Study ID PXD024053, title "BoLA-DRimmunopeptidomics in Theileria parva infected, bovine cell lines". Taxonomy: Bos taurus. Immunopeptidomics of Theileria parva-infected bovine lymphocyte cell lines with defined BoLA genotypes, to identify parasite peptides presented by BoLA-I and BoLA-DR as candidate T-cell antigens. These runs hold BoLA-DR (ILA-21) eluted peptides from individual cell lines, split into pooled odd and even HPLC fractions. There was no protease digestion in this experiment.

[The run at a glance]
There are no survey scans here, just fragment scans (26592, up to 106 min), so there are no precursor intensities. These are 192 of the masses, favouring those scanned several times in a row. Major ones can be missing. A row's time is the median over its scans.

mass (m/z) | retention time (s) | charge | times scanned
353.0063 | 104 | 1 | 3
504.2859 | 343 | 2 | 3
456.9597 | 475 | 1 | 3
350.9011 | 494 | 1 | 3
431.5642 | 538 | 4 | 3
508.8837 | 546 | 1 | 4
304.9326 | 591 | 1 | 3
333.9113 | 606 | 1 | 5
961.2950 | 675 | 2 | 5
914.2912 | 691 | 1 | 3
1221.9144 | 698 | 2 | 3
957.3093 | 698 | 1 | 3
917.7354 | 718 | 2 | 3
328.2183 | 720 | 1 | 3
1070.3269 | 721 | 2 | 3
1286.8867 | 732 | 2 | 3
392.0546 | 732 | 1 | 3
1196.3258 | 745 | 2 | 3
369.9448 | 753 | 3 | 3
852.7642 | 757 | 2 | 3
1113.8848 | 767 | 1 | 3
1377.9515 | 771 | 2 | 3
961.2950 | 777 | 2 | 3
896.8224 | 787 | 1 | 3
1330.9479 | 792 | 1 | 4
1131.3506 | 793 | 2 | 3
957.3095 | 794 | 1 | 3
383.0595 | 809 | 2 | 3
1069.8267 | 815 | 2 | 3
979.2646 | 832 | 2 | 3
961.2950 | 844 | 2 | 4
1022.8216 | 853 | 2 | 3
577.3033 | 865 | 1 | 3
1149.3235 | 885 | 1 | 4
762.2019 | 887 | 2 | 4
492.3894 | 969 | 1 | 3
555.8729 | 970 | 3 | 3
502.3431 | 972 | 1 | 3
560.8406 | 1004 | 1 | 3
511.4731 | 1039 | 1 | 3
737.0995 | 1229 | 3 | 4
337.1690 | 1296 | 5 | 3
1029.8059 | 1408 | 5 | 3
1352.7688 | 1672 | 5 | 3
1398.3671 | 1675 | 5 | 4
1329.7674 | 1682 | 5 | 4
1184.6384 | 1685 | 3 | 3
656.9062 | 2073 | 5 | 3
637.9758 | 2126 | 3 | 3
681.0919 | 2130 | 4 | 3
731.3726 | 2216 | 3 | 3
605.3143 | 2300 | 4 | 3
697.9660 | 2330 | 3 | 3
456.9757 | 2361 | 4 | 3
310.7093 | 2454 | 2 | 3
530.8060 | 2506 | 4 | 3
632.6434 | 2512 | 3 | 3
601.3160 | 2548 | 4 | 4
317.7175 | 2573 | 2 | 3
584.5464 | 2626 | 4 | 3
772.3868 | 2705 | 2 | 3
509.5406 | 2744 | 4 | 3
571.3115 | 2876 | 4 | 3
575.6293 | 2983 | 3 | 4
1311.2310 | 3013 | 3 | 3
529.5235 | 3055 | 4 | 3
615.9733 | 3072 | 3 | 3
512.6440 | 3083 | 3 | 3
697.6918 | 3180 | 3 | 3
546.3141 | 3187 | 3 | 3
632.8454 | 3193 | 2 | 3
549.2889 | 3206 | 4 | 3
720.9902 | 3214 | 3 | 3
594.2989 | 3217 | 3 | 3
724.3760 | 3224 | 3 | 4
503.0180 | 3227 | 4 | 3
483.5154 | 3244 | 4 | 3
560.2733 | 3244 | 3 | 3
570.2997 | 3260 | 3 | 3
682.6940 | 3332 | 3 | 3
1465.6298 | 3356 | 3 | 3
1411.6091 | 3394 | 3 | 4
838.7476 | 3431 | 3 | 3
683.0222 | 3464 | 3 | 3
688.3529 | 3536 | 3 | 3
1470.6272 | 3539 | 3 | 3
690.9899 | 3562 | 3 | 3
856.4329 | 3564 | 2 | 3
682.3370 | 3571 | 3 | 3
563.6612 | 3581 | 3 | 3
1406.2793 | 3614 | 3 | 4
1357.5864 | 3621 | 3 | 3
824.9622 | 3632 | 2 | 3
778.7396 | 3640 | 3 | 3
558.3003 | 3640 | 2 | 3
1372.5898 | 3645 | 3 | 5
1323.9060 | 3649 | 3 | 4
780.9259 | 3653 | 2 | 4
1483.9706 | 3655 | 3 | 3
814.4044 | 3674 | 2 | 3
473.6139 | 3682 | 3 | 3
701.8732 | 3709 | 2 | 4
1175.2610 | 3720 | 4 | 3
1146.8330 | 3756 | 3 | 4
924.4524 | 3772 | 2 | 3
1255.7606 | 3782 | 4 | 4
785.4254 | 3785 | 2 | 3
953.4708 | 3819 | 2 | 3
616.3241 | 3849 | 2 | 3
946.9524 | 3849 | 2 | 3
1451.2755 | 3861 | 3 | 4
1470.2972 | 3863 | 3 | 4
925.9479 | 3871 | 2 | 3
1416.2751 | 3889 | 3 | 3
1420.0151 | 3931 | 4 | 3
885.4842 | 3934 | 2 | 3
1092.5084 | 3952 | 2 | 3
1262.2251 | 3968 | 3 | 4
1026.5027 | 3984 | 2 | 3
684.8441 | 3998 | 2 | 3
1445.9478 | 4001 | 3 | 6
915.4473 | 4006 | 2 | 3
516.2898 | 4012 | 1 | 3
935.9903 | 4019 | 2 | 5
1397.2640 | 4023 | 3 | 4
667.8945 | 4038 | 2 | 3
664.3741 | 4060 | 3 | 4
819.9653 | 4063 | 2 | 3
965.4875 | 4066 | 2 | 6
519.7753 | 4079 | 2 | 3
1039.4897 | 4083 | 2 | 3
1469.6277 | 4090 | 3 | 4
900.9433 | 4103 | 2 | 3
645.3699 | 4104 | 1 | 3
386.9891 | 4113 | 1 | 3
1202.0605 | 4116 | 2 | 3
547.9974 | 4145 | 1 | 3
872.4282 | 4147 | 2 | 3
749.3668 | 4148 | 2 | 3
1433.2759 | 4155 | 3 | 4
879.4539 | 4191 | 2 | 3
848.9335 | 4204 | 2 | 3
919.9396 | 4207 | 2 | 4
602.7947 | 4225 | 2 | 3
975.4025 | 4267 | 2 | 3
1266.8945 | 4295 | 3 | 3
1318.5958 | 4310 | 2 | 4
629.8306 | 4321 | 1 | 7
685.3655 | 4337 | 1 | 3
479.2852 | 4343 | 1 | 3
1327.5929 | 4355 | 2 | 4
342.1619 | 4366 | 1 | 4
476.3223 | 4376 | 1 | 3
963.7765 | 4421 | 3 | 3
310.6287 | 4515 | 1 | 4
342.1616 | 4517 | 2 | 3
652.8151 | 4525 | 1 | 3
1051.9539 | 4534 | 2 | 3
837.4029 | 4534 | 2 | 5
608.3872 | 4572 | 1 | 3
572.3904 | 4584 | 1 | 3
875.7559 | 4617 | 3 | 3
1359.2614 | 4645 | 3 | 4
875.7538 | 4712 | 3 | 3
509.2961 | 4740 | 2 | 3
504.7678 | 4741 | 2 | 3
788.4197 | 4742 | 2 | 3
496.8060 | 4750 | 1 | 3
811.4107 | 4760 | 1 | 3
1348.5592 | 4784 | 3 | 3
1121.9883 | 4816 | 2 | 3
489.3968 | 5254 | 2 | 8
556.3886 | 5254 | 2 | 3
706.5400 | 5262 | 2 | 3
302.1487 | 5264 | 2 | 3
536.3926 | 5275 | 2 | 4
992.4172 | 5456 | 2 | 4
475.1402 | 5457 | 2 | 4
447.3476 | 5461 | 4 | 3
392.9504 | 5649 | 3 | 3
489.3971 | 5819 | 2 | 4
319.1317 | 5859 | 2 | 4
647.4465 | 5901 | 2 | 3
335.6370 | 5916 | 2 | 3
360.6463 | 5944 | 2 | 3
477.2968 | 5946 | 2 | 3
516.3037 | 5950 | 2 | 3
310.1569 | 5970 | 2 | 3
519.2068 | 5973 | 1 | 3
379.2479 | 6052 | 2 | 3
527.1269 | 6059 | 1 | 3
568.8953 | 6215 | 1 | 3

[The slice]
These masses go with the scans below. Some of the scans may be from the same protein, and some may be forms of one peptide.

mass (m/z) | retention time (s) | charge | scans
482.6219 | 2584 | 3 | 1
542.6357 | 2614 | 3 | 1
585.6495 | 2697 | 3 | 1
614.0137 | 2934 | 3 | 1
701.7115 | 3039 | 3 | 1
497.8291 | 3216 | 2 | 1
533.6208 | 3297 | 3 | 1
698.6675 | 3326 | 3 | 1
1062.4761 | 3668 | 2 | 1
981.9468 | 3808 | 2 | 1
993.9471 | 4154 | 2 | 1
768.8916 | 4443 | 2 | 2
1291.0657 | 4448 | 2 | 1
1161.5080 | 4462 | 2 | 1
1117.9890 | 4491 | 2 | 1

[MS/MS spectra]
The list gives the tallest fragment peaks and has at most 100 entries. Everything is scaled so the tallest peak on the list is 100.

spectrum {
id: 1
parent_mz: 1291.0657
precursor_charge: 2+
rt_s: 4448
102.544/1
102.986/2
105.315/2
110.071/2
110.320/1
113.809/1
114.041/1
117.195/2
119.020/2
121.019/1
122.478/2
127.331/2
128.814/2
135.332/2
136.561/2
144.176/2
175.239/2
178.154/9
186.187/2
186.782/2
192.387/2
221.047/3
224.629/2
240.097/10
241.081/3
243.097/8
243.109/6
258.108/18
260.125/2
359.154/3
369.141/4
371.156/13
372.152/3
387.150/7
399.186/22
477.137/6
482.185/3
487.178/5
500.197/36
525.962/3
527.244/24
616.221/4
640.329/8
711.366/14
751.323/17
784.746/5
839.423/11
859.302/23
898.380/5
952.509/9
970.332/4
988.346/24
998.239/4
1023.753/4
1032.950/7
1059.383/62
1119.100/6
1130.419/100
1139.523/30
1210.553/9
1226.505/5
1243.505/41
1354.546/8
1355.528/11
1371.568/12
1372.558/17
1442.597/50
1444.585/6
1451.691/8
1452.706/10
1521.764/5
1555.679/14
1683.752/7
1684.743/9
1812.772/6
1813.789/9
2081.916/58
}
Peptide: [+42.0106]-AEQEPTAEQLAQIAAENEEDEHS
ID confidence: 99%
Annotation:
* 1130.42 = y10
* 1059.38 = y9
* 2081.92 = y19
* 1442.60 = y13
* 1243.51 = y11
* 500.20 = b4
* 1139.52 = b10
* 527.24 = PTAEQ internal
* 988.35 = y8
* 859.30 = y7
* 399.19 = EPTA internal
* 258.11 = EQ internal
* 751.32 = b7-H2O
* 1555.68 = y14
* 371.16 = b3
* 1371.57 = y12
* 240.10 = EQ-H2O internal
* 1452.71 = b13 M+1
* 1684.74 = y15 M+1
* 1210.55 = b11
* 1813.79 = y16 M+1
* 640.33 = PTAEQL internal
* 1354.55 = y12-NH3
* 1451.69 = b13
* 243.10 = b2
* 1032.95 = y19-NH3^2+
* 1683.75 = y15
* 387.15 = EQE internal
* 1812.77 = y16
* 243.11 = y2
* 487.18 = y4
* 898.38 = b8
* 970.33 = y8-H2O
* 616.22 = y5
* 369.14 = EQE-H2O internal
* 482.19 = b4-H2O
* 372.15 = y3
* 110.07 = imm. H

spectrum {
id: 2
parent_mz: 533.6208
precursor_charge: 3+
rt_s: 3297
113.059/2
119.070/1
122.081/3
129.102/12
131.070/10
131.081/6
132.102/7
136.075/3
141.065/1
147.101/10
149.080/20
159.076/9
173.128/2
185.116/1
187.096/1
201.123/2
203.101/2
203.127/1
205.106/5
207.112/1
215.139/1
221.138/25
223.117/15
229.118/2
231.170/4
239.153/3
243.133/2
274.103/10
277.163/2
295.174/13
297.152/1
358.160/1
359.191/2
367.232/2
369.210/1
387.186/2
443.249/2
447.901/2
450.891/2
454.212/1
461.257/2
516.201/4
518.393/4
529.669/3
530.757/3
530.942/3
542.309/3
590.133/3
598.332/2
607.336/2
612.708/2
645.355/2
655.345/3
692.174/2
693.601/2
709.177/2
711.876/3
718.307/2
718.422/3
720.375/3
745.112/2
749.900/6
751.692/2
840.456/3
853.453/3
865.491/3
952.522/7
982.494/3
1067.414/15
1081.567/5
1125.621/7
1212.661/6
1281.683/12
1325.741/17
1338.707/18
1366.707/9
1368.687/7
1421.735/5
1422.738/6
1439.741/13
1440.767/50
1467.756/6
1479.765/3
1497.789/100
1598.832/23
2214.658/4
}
Peptide: TGDLESFKKQSFVL
ID confidence: 99%
Annotation:
* 1497.79 = y13
* 1440.77 = y12
* 1598.83 = precursor
* 1325.74 = y11
* 1439.74 = a13
* 274.10 = b3
* 159.08 = b2
* 132.10 = y1
* 1368.69 = b12
* 1467.76 = b13
* 131.08 = a2
* 1212.66 = y10
* 231.17 = y2
* 542.31 = y9^2+
* 201.12 = DL-CO internal
* 387.19 = b4
* 243.13 = LE internal
* 229.12 = DL internal
* 359.19 = a4
* 215.14 = LE-CO internal
* 141.07 = b2-H2O
* 358.16 = DLE internal

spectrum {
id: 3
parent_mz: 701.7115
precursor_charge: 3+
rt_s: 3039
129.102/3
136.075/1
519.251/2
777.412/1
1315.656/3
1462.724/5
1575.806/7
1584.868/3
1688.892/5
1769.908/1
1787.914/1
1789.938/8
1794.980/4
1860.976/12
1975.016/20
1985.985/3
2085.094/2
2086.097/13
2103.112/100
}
Peptide: KNATLLFPESIRVDTRDQ
ID confidence: 90%
Annotation:
* 2103.11 = precursor
* 1975.02 = y17
* 1860.98 = y16
* 1789.94 = y15
* 1575.81 = y13
* 1688.89 = y14
* 1462.72 = y12
* 1584.87 = b14
* 1315.66 = y11
* 519.25 = y4

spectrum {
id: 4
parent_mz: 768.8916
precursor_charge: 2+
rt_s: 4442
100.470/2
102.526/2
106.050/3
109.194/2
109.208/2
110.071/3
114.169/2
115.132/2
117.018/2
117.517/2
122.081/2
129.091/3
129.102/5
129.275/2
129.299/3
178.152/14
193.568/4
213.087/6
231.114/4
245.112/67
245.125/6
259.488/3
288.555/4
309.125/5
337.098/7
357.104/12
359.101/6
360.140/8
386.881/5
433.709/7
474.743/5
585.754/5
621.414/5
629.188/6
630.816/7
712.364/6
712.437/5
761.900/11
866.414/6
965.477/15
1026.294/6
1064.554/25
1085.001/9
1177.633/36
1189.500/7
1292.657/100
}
Peptide: DFRAFQTVVLDPE
ID confidence: 90%
Annotation:
* 1292.66 = b11
* 245.11 = y2
* 1177.63 = b10
* 1064.55 = b9
* 965.48 = b8
* 360.14 = y3
* 433.71 = b7^2+
* 866.41 = b7
* 213.09 = DP internal

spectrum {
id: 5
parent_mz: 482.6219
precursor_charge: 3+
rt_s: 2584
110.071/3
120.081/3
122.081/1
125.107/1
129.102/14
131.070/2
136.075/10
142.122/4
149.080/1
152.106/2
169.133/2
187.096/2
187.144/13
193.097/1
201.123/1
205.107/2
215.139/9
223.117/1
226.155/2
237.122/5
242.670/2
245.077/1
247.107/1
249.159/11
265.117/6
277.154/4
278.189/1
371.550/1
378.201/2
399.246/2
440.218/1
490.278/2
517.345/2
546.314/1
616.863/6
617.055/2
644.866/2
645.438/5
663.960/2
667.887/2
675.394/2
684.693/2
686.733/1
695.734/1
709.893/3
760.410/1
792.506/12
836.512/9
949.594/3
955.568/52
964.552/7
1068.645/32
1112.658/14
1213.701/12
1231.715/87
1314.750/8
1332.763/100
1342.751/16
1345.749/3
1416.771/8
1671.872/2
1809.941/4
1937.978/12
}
Peptide: LTYIYFKRLKT
ID confidence: 95%
Annotation:
* 1332.76 = y10
* 1231.72 = y9
* 955.57 = y7
* 1068.65 = y8
* 187.14 = a2
* 792.51 = y6
* 1213.70 = y9-H2O
* 249.16 = YI-CO internal
* 136.08 = imm. Y
* 215.14 = b2
* 1314.75 = y10-H2O
* 265.12 = TY internal
* 645.44 = y5
* 237.12 = TY-CO internal
* 277.15 = YI internal
* 120.08 = imm. F
* 517.35 = y4
* 378.20 = b3
* 440.22 = YIY internal
* 247.11 = TY-H2O internal

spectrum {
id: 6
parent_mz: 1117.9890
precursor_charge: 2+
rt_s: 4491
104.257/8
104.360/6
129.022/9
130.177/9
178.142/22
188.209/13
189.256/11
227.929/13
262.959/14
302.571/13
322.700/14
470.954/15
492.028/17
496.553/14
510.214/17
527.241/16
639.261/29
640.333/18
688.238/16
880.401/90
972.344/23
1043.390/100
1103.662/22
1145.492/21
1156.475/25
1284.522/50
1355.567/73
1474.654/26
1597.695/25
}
Peptide: [-17.0265]-QEPTAEQLAQIAAENEEDEH
ID confidence: 90%
Annotation:
* 1043.39 = y9
* 880.40 = b8
* 1355.57 = y12
* 1284.52 = y11
* 639.26 = b6
* 1156.48 = y10
* 972.34 = y8
* 510.21 = b5
* 527.24 = PTAEQ internal

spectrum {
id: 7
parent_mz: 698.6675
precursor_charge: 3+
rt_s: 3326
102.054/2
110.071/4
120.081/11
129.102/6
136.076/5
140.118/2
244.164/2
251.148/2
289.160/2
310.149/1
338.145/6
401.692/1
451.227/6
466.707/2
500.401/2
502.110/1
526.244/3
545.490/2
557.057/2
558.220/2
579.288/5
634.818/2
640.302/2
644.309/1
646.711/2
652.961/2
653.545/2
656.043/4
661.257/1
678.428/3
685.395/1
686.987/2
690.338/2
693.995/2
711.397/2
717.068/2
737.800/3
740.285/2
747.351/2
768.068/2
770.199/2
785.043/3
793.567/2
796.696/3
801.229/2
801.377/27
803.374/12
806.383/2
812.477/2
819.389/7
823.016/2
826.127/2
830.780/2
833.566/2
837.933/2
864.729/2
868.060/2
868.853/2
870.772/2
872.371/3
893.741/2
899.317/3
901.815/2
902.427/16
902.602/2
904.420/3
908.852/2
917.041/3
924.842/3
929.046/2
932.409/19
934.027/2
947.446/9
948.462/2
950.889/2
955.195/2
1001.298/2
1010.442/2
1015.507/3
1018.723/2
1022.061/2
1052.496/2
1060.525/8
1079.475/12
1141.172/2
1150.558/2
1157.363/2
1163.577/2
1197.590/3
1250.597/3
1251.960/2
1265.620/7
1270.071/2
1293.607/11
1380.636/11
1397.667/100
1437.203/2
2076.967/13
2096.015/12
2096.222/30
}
Peptide: GPRAEEYEFLTPMEEAPK
ID confidence: 90%
Annotation:
* 801.38 = y7
* 932.41 = b8
* 902.43 = y8
* 1079.48 = b9
* 1293.61 = b11
* 120.08 = imm. F
* 1265.62 = a11
* 129.10 = y1-H2O
* 136.08 = imm. Y
* 1015.51 = y9
* 244.16 = y2
* 466.71 = b8^2+
* 640.30 = b6
* 102.05 = imm. E
* 558.22 = PMEEA internal

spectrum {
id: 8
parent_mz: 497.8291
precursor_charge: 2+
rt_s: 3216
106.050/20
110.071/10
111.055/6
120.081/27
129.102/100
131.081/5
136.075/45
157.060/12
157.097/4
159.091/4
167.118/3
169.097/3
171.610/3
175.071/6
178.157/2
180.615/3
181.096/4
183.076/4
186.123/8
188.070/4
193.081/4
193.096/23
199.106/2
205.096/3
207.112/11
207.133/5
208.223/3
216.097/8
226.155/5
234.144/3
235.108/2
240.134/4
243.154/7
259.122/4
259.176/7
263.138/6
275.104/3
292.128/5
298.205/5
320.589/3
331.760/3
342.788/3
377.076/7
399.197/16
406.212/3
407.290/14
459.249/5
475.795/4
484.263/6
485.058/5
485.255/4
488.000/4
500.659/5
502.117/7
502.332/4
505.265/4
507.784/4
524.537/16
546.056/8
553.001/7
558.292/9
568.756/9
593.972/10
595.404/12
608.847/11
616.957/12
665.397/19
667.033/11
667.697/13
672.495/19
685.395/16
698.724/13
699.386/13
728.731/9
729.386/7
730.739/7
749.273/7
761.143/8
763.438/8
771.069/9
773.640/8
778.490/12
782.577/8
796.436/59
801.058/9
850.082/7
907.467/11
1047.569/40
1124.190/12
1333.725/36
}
Peptide: unknown

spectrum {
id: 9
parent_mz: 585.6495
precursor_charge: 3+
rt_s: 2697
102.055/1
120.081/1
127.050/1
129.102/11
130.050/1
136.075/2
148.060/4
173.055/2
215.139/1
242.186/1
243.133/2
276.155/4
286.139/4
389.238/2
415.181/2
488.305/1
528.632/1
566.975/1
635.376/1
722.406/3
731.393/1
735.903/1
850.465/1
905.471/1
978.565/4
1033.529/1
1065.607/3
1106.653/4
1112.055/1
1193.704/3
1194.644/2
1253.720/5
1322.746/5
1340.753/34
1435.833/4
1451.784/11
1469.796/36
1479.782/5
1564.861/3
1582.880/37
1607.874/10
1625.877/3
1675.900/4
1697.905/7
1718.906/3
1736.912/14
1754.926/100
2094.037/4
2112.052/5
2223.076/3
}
Peptide: GDLESFKKQSFVLKE
ID confidence: 99%
Annotation:
* 1754.93 = precursor
* 1582.88 = y13
* 1469.80 = y12
* 1340.75 = y11
* 1451.78 = y12-H2O
* 1607.87 = b14
* 1697.91 = y14
* 1253.72 = y10
* 1479.78 = b13
* 1322.75 = y11-H2O
* 978.57 = y8
* 276.16 = y2
* 148.06 = y1
* 286.14 = b3
* 1106.65 = y9
* 1564.86 = y13-H2O
* 722.41 = y6
* 243.13 = LE internal
* 173.06 = b2
* 415.18 = b4
* 389.24 = y3
* 242.19 = LK internal
* 850.47 = y7
* 215.14 = LE-CO internal
* 731.39 = b13-H2O^2+
* 905.47 = b8
* 488.31 = y4
* 120.08 = imm. F
* 635.38 = y5
* 130.05 = y1-H2O
* 1033.53 = b9
* 102.06 = imm. E

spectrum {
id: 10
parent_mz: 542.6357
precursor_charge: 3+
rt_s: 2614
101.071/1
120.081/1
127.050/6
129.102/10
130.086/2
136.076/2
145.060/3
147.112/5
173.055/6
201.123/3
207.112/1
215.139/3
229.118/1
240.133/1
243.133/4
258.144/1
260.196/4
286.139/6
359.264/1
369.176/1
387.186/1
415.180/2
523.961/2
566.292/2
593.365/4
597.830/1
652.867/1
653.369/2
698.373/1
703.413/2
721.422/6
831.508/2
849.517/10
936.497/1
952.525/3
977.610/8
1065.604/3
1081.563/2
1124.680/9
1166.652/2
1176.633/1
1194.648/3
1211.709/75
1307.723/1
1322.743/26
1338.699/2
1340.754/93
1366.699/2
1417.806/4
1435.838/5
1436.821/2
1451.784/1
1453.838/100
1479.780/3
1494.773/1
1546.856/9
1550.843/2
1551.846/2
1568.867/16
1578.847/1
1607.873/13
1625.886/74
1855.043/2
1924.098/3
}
Against scan 9, the neutral mass is about 129.04 Da lighter. Shared peaks include that scan's b2, b3, b4 and b13. Moved by the same mass: that scan's y2 to 147.11 (y1 here), y3 to 260.20 (y2 here), y4 to 359.26 (y3 here), y6 to 593.37 (y5 here), y7 to 721.42 (y6 here).
Peptide: GDLESFKKQSFVLK
ID confidence: 99%
Annotation:
* 1453.84 = y12
* 1340.75 = y11
* 1211.71 = y10
* 1625.89 = precursor
* 1322.74 = y11-H2O
* 1568.87 = y13
* 129.10 = y1-H2O
* 849.52 = y7
* 1124.68 = y9
* 977.61 = y8
* 286.14 = b3
* 721.42 = y6
* 173.06 = b2
* 147.11 = y1
* 1435.84 = y12-H2O
* 243.13 = LE internal
* 260.20 = y2
* 593.37 = y5
* 145.06 = a2
* 201.12 = DL-CO internal
* 215.14 = LE-CO internal
* 1479.78 = b13
* 1551.85 = y13-NH3
* 1436.82 = y12-NH3
* 130.09 = y1-NH3
* 703.41 = y6-H2O
* 415.18 = b4
* 1366.70 = b12
* 831.51 = y7-H2O
* 1338.70 = a12
* 1550.84 = y13-H2O
* 1451.78 = a13
* 120.08 = imm. F
* 229.12 = DL internal
* 101.07 = imm. Q
* 387.19 = a4
* 258.14 = a3
* 359.26 = y3

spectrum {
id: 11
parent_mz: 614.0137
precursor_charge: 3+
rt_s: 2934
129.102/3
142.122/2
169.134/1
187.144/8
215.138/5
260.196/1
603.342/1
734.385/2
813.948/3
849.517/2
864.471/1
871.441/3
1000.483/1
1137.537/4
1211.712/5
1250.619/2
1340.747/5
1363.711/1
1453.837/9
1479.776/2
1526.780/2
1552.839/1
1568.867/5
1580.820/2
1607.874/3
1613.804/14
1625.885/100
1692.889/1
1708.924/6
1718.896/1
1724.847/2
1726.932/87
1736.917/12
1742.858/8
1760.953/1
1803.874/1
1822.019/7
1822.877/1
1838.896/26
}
Relative to scan 10, the neutral mass is about 214.13 Da heavier. Shared peaks include that scan's y2, y7, y10, y11, y12 and y13. Moved by the same mass: scan 10's b12 to 1580.82 (b14 here).
Peptide: LTGDLESFKKQSFVLK
ID confidence: 99%
Annotation:
* 1625.89 = y14
* 1726.93 = y15
* 1453.84 = y12
* 187.14 = a2
* 1708.92 = y15-H2O
* 215.14 = b2
* 1568.87 = y13
* 1340.75 = y11
* 1211.71 = y10
* 1607.87 = y14-H2O
* 129.10 = y1-H2O
* 1580.82 = b14
* 849.52 = y7
* 260.20 = y2
* 1552.84 = a14
Probably mixed in: PQSYLIHEHMVITDR/3 at m/z 613.65, with y5 603.34, y6 734.39, y7 871.44, y8 1000.48, y9 1137.54, y10 1250.62, y11 1363.71, y12 1526.78, y13 1613.80

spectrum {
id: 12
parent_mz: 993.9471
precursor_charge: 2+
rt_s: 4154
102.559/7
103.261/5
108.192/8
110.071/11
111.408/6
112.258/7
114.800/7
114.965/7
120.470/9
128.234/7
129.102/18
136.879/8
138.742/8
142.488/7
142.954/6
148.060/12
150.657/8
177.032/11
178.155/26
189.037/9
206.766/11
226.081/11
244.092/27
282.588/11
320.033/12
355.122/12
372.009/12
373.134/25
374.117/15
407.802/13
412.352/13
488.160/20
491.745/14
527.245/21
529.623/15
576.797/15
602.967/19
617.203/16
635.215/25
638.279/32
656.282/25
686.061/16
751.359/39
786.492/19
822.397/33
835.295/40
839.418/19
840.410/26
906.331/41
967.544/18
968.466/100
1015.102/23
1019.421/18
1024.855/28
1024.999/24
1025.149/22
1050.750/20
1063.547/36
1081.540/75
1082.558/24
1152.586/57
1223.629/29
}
Peptide: EPTAEQLAQIAAENEEDE
ID confidence: 90%
Annotation:
* 968.47 = b9
* 1081.54 = b10
* 1152.59 = b11
* 906.33 = y8
* 835.30 = y7
* 751.36 = b7-H2O
* 1063.55 = b10-H2O
* 822.40 = b8-H2O
* 638.28 = b6-H2O
* 1223.63 = b12
* 244.09 = EN internal
* 840.41 = b8
* 656.28 = b6
* 373.13 = ENE internal
* 635.22 = y5
* 527.25 = PTAEQ internal
* 488.16 = NEED internal
* 1019.42 = y9
* 617.20 = y5-H2O
* 374.12 = y3-H2O
* 355.12 = ENE-H2O internal
* 148.06 = y1
* 226.08 = EN-H2O internal

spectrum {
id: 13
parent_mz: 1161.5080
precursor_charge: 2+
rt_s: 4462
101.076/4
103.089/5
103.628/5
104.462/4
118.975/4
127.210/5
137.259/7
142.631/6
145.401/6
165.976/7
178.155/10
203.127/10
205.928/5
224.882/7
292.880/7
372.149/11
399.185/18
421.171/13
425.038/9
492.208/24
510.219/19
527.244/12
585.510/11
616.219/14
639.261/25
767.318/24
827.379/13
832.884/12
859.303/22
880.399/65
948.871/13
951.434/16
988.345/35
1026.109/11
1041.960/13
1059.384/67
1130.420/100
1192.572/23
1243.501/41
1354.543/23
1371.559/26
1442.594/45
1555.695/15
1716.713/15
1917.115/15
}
Against scan 6, the neutral mass is about 87.04 Da heavier. Recurring here: that scan's b5, b6 and b8. Moved by the same mass: that scan's y8 to 1059.38 (y9 here), y9 to 1130.42 (y10 here), y10 to 1243.50 (y11 here), y11 to 1371.56 (y12 here), y12 to 1442.59 (y13 here).
Peptide: [-17.0265]-QEPTAEQLAQIAAENEEDEHS
ID confidence: 99%
Annotation:
* 1130.42 = y10
* 1059.38 = y9
* 880.40 = b8
* 1442.59 = y13
* 1243.50 = y11
* 988.35 = y8
* 1371.56 = y12
* 639.26 = b6
* 492.21 = b5-H2O
* 767.32 = b7
* 1192.57 = b11
* 1354.54 = y12-NH3
* 859.30 = y7
* 510.22 = b5
* 399.19 = EPTA internal
* 951.43 = b9
* 1555.70 = y14
* 616.22 = y5
* 421.17 = b4-H2O
* 527.24 = PTAEQ internal
* 372.15 = y3

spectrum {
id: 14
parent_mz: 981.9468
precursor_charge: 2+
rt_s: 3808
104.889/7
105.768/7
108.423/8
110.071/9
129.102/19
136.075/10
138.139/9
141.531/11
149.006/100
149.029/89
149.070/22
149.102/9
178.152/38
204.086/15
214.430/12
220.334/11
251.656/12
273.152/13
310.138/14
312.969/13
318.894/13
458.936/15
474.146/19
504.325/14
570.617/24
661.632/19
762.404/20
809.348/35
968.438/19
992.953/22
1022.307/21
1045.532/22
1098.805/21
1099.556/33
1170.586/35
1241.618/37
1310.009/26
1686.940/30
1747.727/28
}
Peptide: DGADDTFAAYTRQQLYQ
ID confidence: 90%
Annotation:
* 1241.62 = y10
* 1170.59 = y9
* 1099.56 = y8
* 474.15 = b5
* 310.14 = y2
* 136.08 = imm. Y

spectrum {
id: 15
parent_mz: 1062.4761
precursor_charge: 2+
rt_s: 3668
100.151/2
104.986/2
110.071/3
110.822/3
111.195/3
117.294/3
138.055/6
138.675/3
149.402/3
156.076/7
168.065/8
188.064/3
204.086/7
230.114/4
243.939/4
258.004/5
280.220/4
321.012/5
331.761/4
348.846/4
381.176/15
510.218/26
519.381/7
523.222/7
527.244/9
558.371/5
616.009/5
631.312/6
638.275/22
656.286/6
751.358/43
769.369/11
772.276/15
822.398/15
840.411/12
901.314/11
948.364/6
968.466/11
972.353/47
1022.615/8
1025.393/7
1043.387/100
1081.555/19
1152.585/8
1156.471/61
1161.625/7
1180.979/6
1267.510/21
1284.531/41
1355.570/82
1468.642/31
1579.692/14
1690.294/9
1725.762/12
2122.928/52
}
Relative to scan 12, the neutral mass is about 137.06 Da heavier. Recurring here: scan 12's b6, b8, b9, b10 and b11. Shifted by that mass: scan 12's y5 to 772.28 (y6 here), y7 to 972.35 (y8 here), y8 to 1043.39 (y9 here), y9 to 1156.47 (y10 here).
Peptide: EPTAEQLAQIAAENEEDEH
ID confidence: 99%
Annotation:
* 1043.39 = y9
* 1355.57 = y12
* 1156.47 = y10
* 972.35 = y8
* 751.36 = b7-H2O
* 1284.53 = y11
* 1468.64 = y13
* 510.22 = b5-H2O
* 638.28 = b6-H2O
* 1267.51 = y11-NH3
* 1081.56 = b10
* 381.18 = b4-H2O
* 772.28 = y6
* 822.40 = b8-H2O
* 1579.69 = y14-NH3
* 840.41 = b8
* 1725.76 = y15
* 968.47 = b9
* 901.31 = y7
* 769.37 = b7
* 527.24 = PTAEQ internal
* 1152.59 = b11
* 156.08 = y1
* 656.29 = b6
* 110.07 = imm. H

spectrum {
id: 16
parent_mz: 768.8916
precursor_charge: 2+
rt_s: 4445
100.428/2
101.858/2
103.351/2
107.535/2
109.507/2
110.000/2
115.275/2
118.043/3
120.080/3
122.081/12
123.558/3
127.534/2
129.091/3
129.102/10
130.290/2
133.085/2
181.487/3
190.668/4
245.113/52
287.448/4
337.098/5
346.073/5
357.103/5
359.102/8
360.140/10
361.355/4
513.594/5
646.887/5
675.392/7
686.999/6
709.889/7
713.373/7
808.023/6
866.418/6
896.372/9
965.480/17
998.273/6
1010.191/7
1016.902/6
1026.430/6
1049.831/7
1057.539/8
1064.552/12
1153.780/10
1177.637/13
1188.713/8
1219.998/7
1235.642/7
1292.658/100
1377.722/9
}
Same precursor as scan 4 and at about the same time. Recurring here: that scan's b7, b8, b9, b10, b11, y2 and y3.
Peptide: DFRAFQTVVLDPE
ID confidence: 90%
Annotation:
* 1292.66 = b11
* 245.11 = y2
* 965.48 = b8
* 1177.64 = b10
* 1064.55 = b9
* 360.14 = y3
* 866.42 = b7
* 120.08 = imm. F

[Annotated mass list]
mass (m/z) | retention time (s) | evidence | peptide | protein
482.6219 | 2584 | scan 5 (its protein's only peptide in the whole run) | LTYIYFKRLKT | CCR7 (rests on one peptide)
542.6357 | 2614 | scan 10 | GDLESFKKQSFVLK | ARHGDIA
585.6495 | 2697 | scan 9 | GDLESFKKQSFVLKE | ARHGDIA
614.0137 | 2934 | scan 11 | LTGDLESFKKQSFVLK | ARHGDIA
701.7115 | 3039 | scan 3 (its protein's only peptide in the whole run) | KNATLLFPESIRVDTRDQ | TBC1D9B (rests on one peptide)
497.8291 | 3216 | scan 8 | unknown | -
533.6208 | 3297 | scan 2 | TGDLESFKKQSFVL | ARHGDIA
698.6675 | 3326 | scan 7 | GPRAEEYEFLTPMEEAPK | ARHGDIA
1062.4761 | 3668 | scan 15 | EPTAEQLAQIAAENEEDEH | ARHGDIA
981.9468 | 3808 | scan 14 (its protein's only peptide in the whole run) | DGADDTFAAYTRQQLYQ | MCOLN1 (rests on one peptide)
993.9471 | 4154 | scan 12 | EPTAEQLAQIAAENEEDE | ARHGDIA
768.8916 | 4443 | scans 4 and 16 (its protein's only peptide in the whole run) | DFRAFQTVVLDPE | COMP (rests on one peptide)
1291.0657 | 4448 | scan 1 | [+42.0106]-AEQEPTAEQLAQIAAENEEDEHS | ARHGDIA
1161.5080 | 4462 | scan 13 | [-17.0265]-QEPTAEQLAQIAAENEEDEHS | ARHGDIA
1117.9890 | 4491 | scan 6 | [-17.0265]-QEPTAEQLAQIAAENEEDEH | ARHGDIA

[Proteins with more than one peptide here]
- Scans 1, 2, 6, 7, 9, 10, 11, 12, 13 and 15: 10 peptides of Rho GDP-dissociation inhibitor 1 (ARHGDIA, P19803). These scans cover residues 2-24, 90-106 and 150-167 of its 204 residues.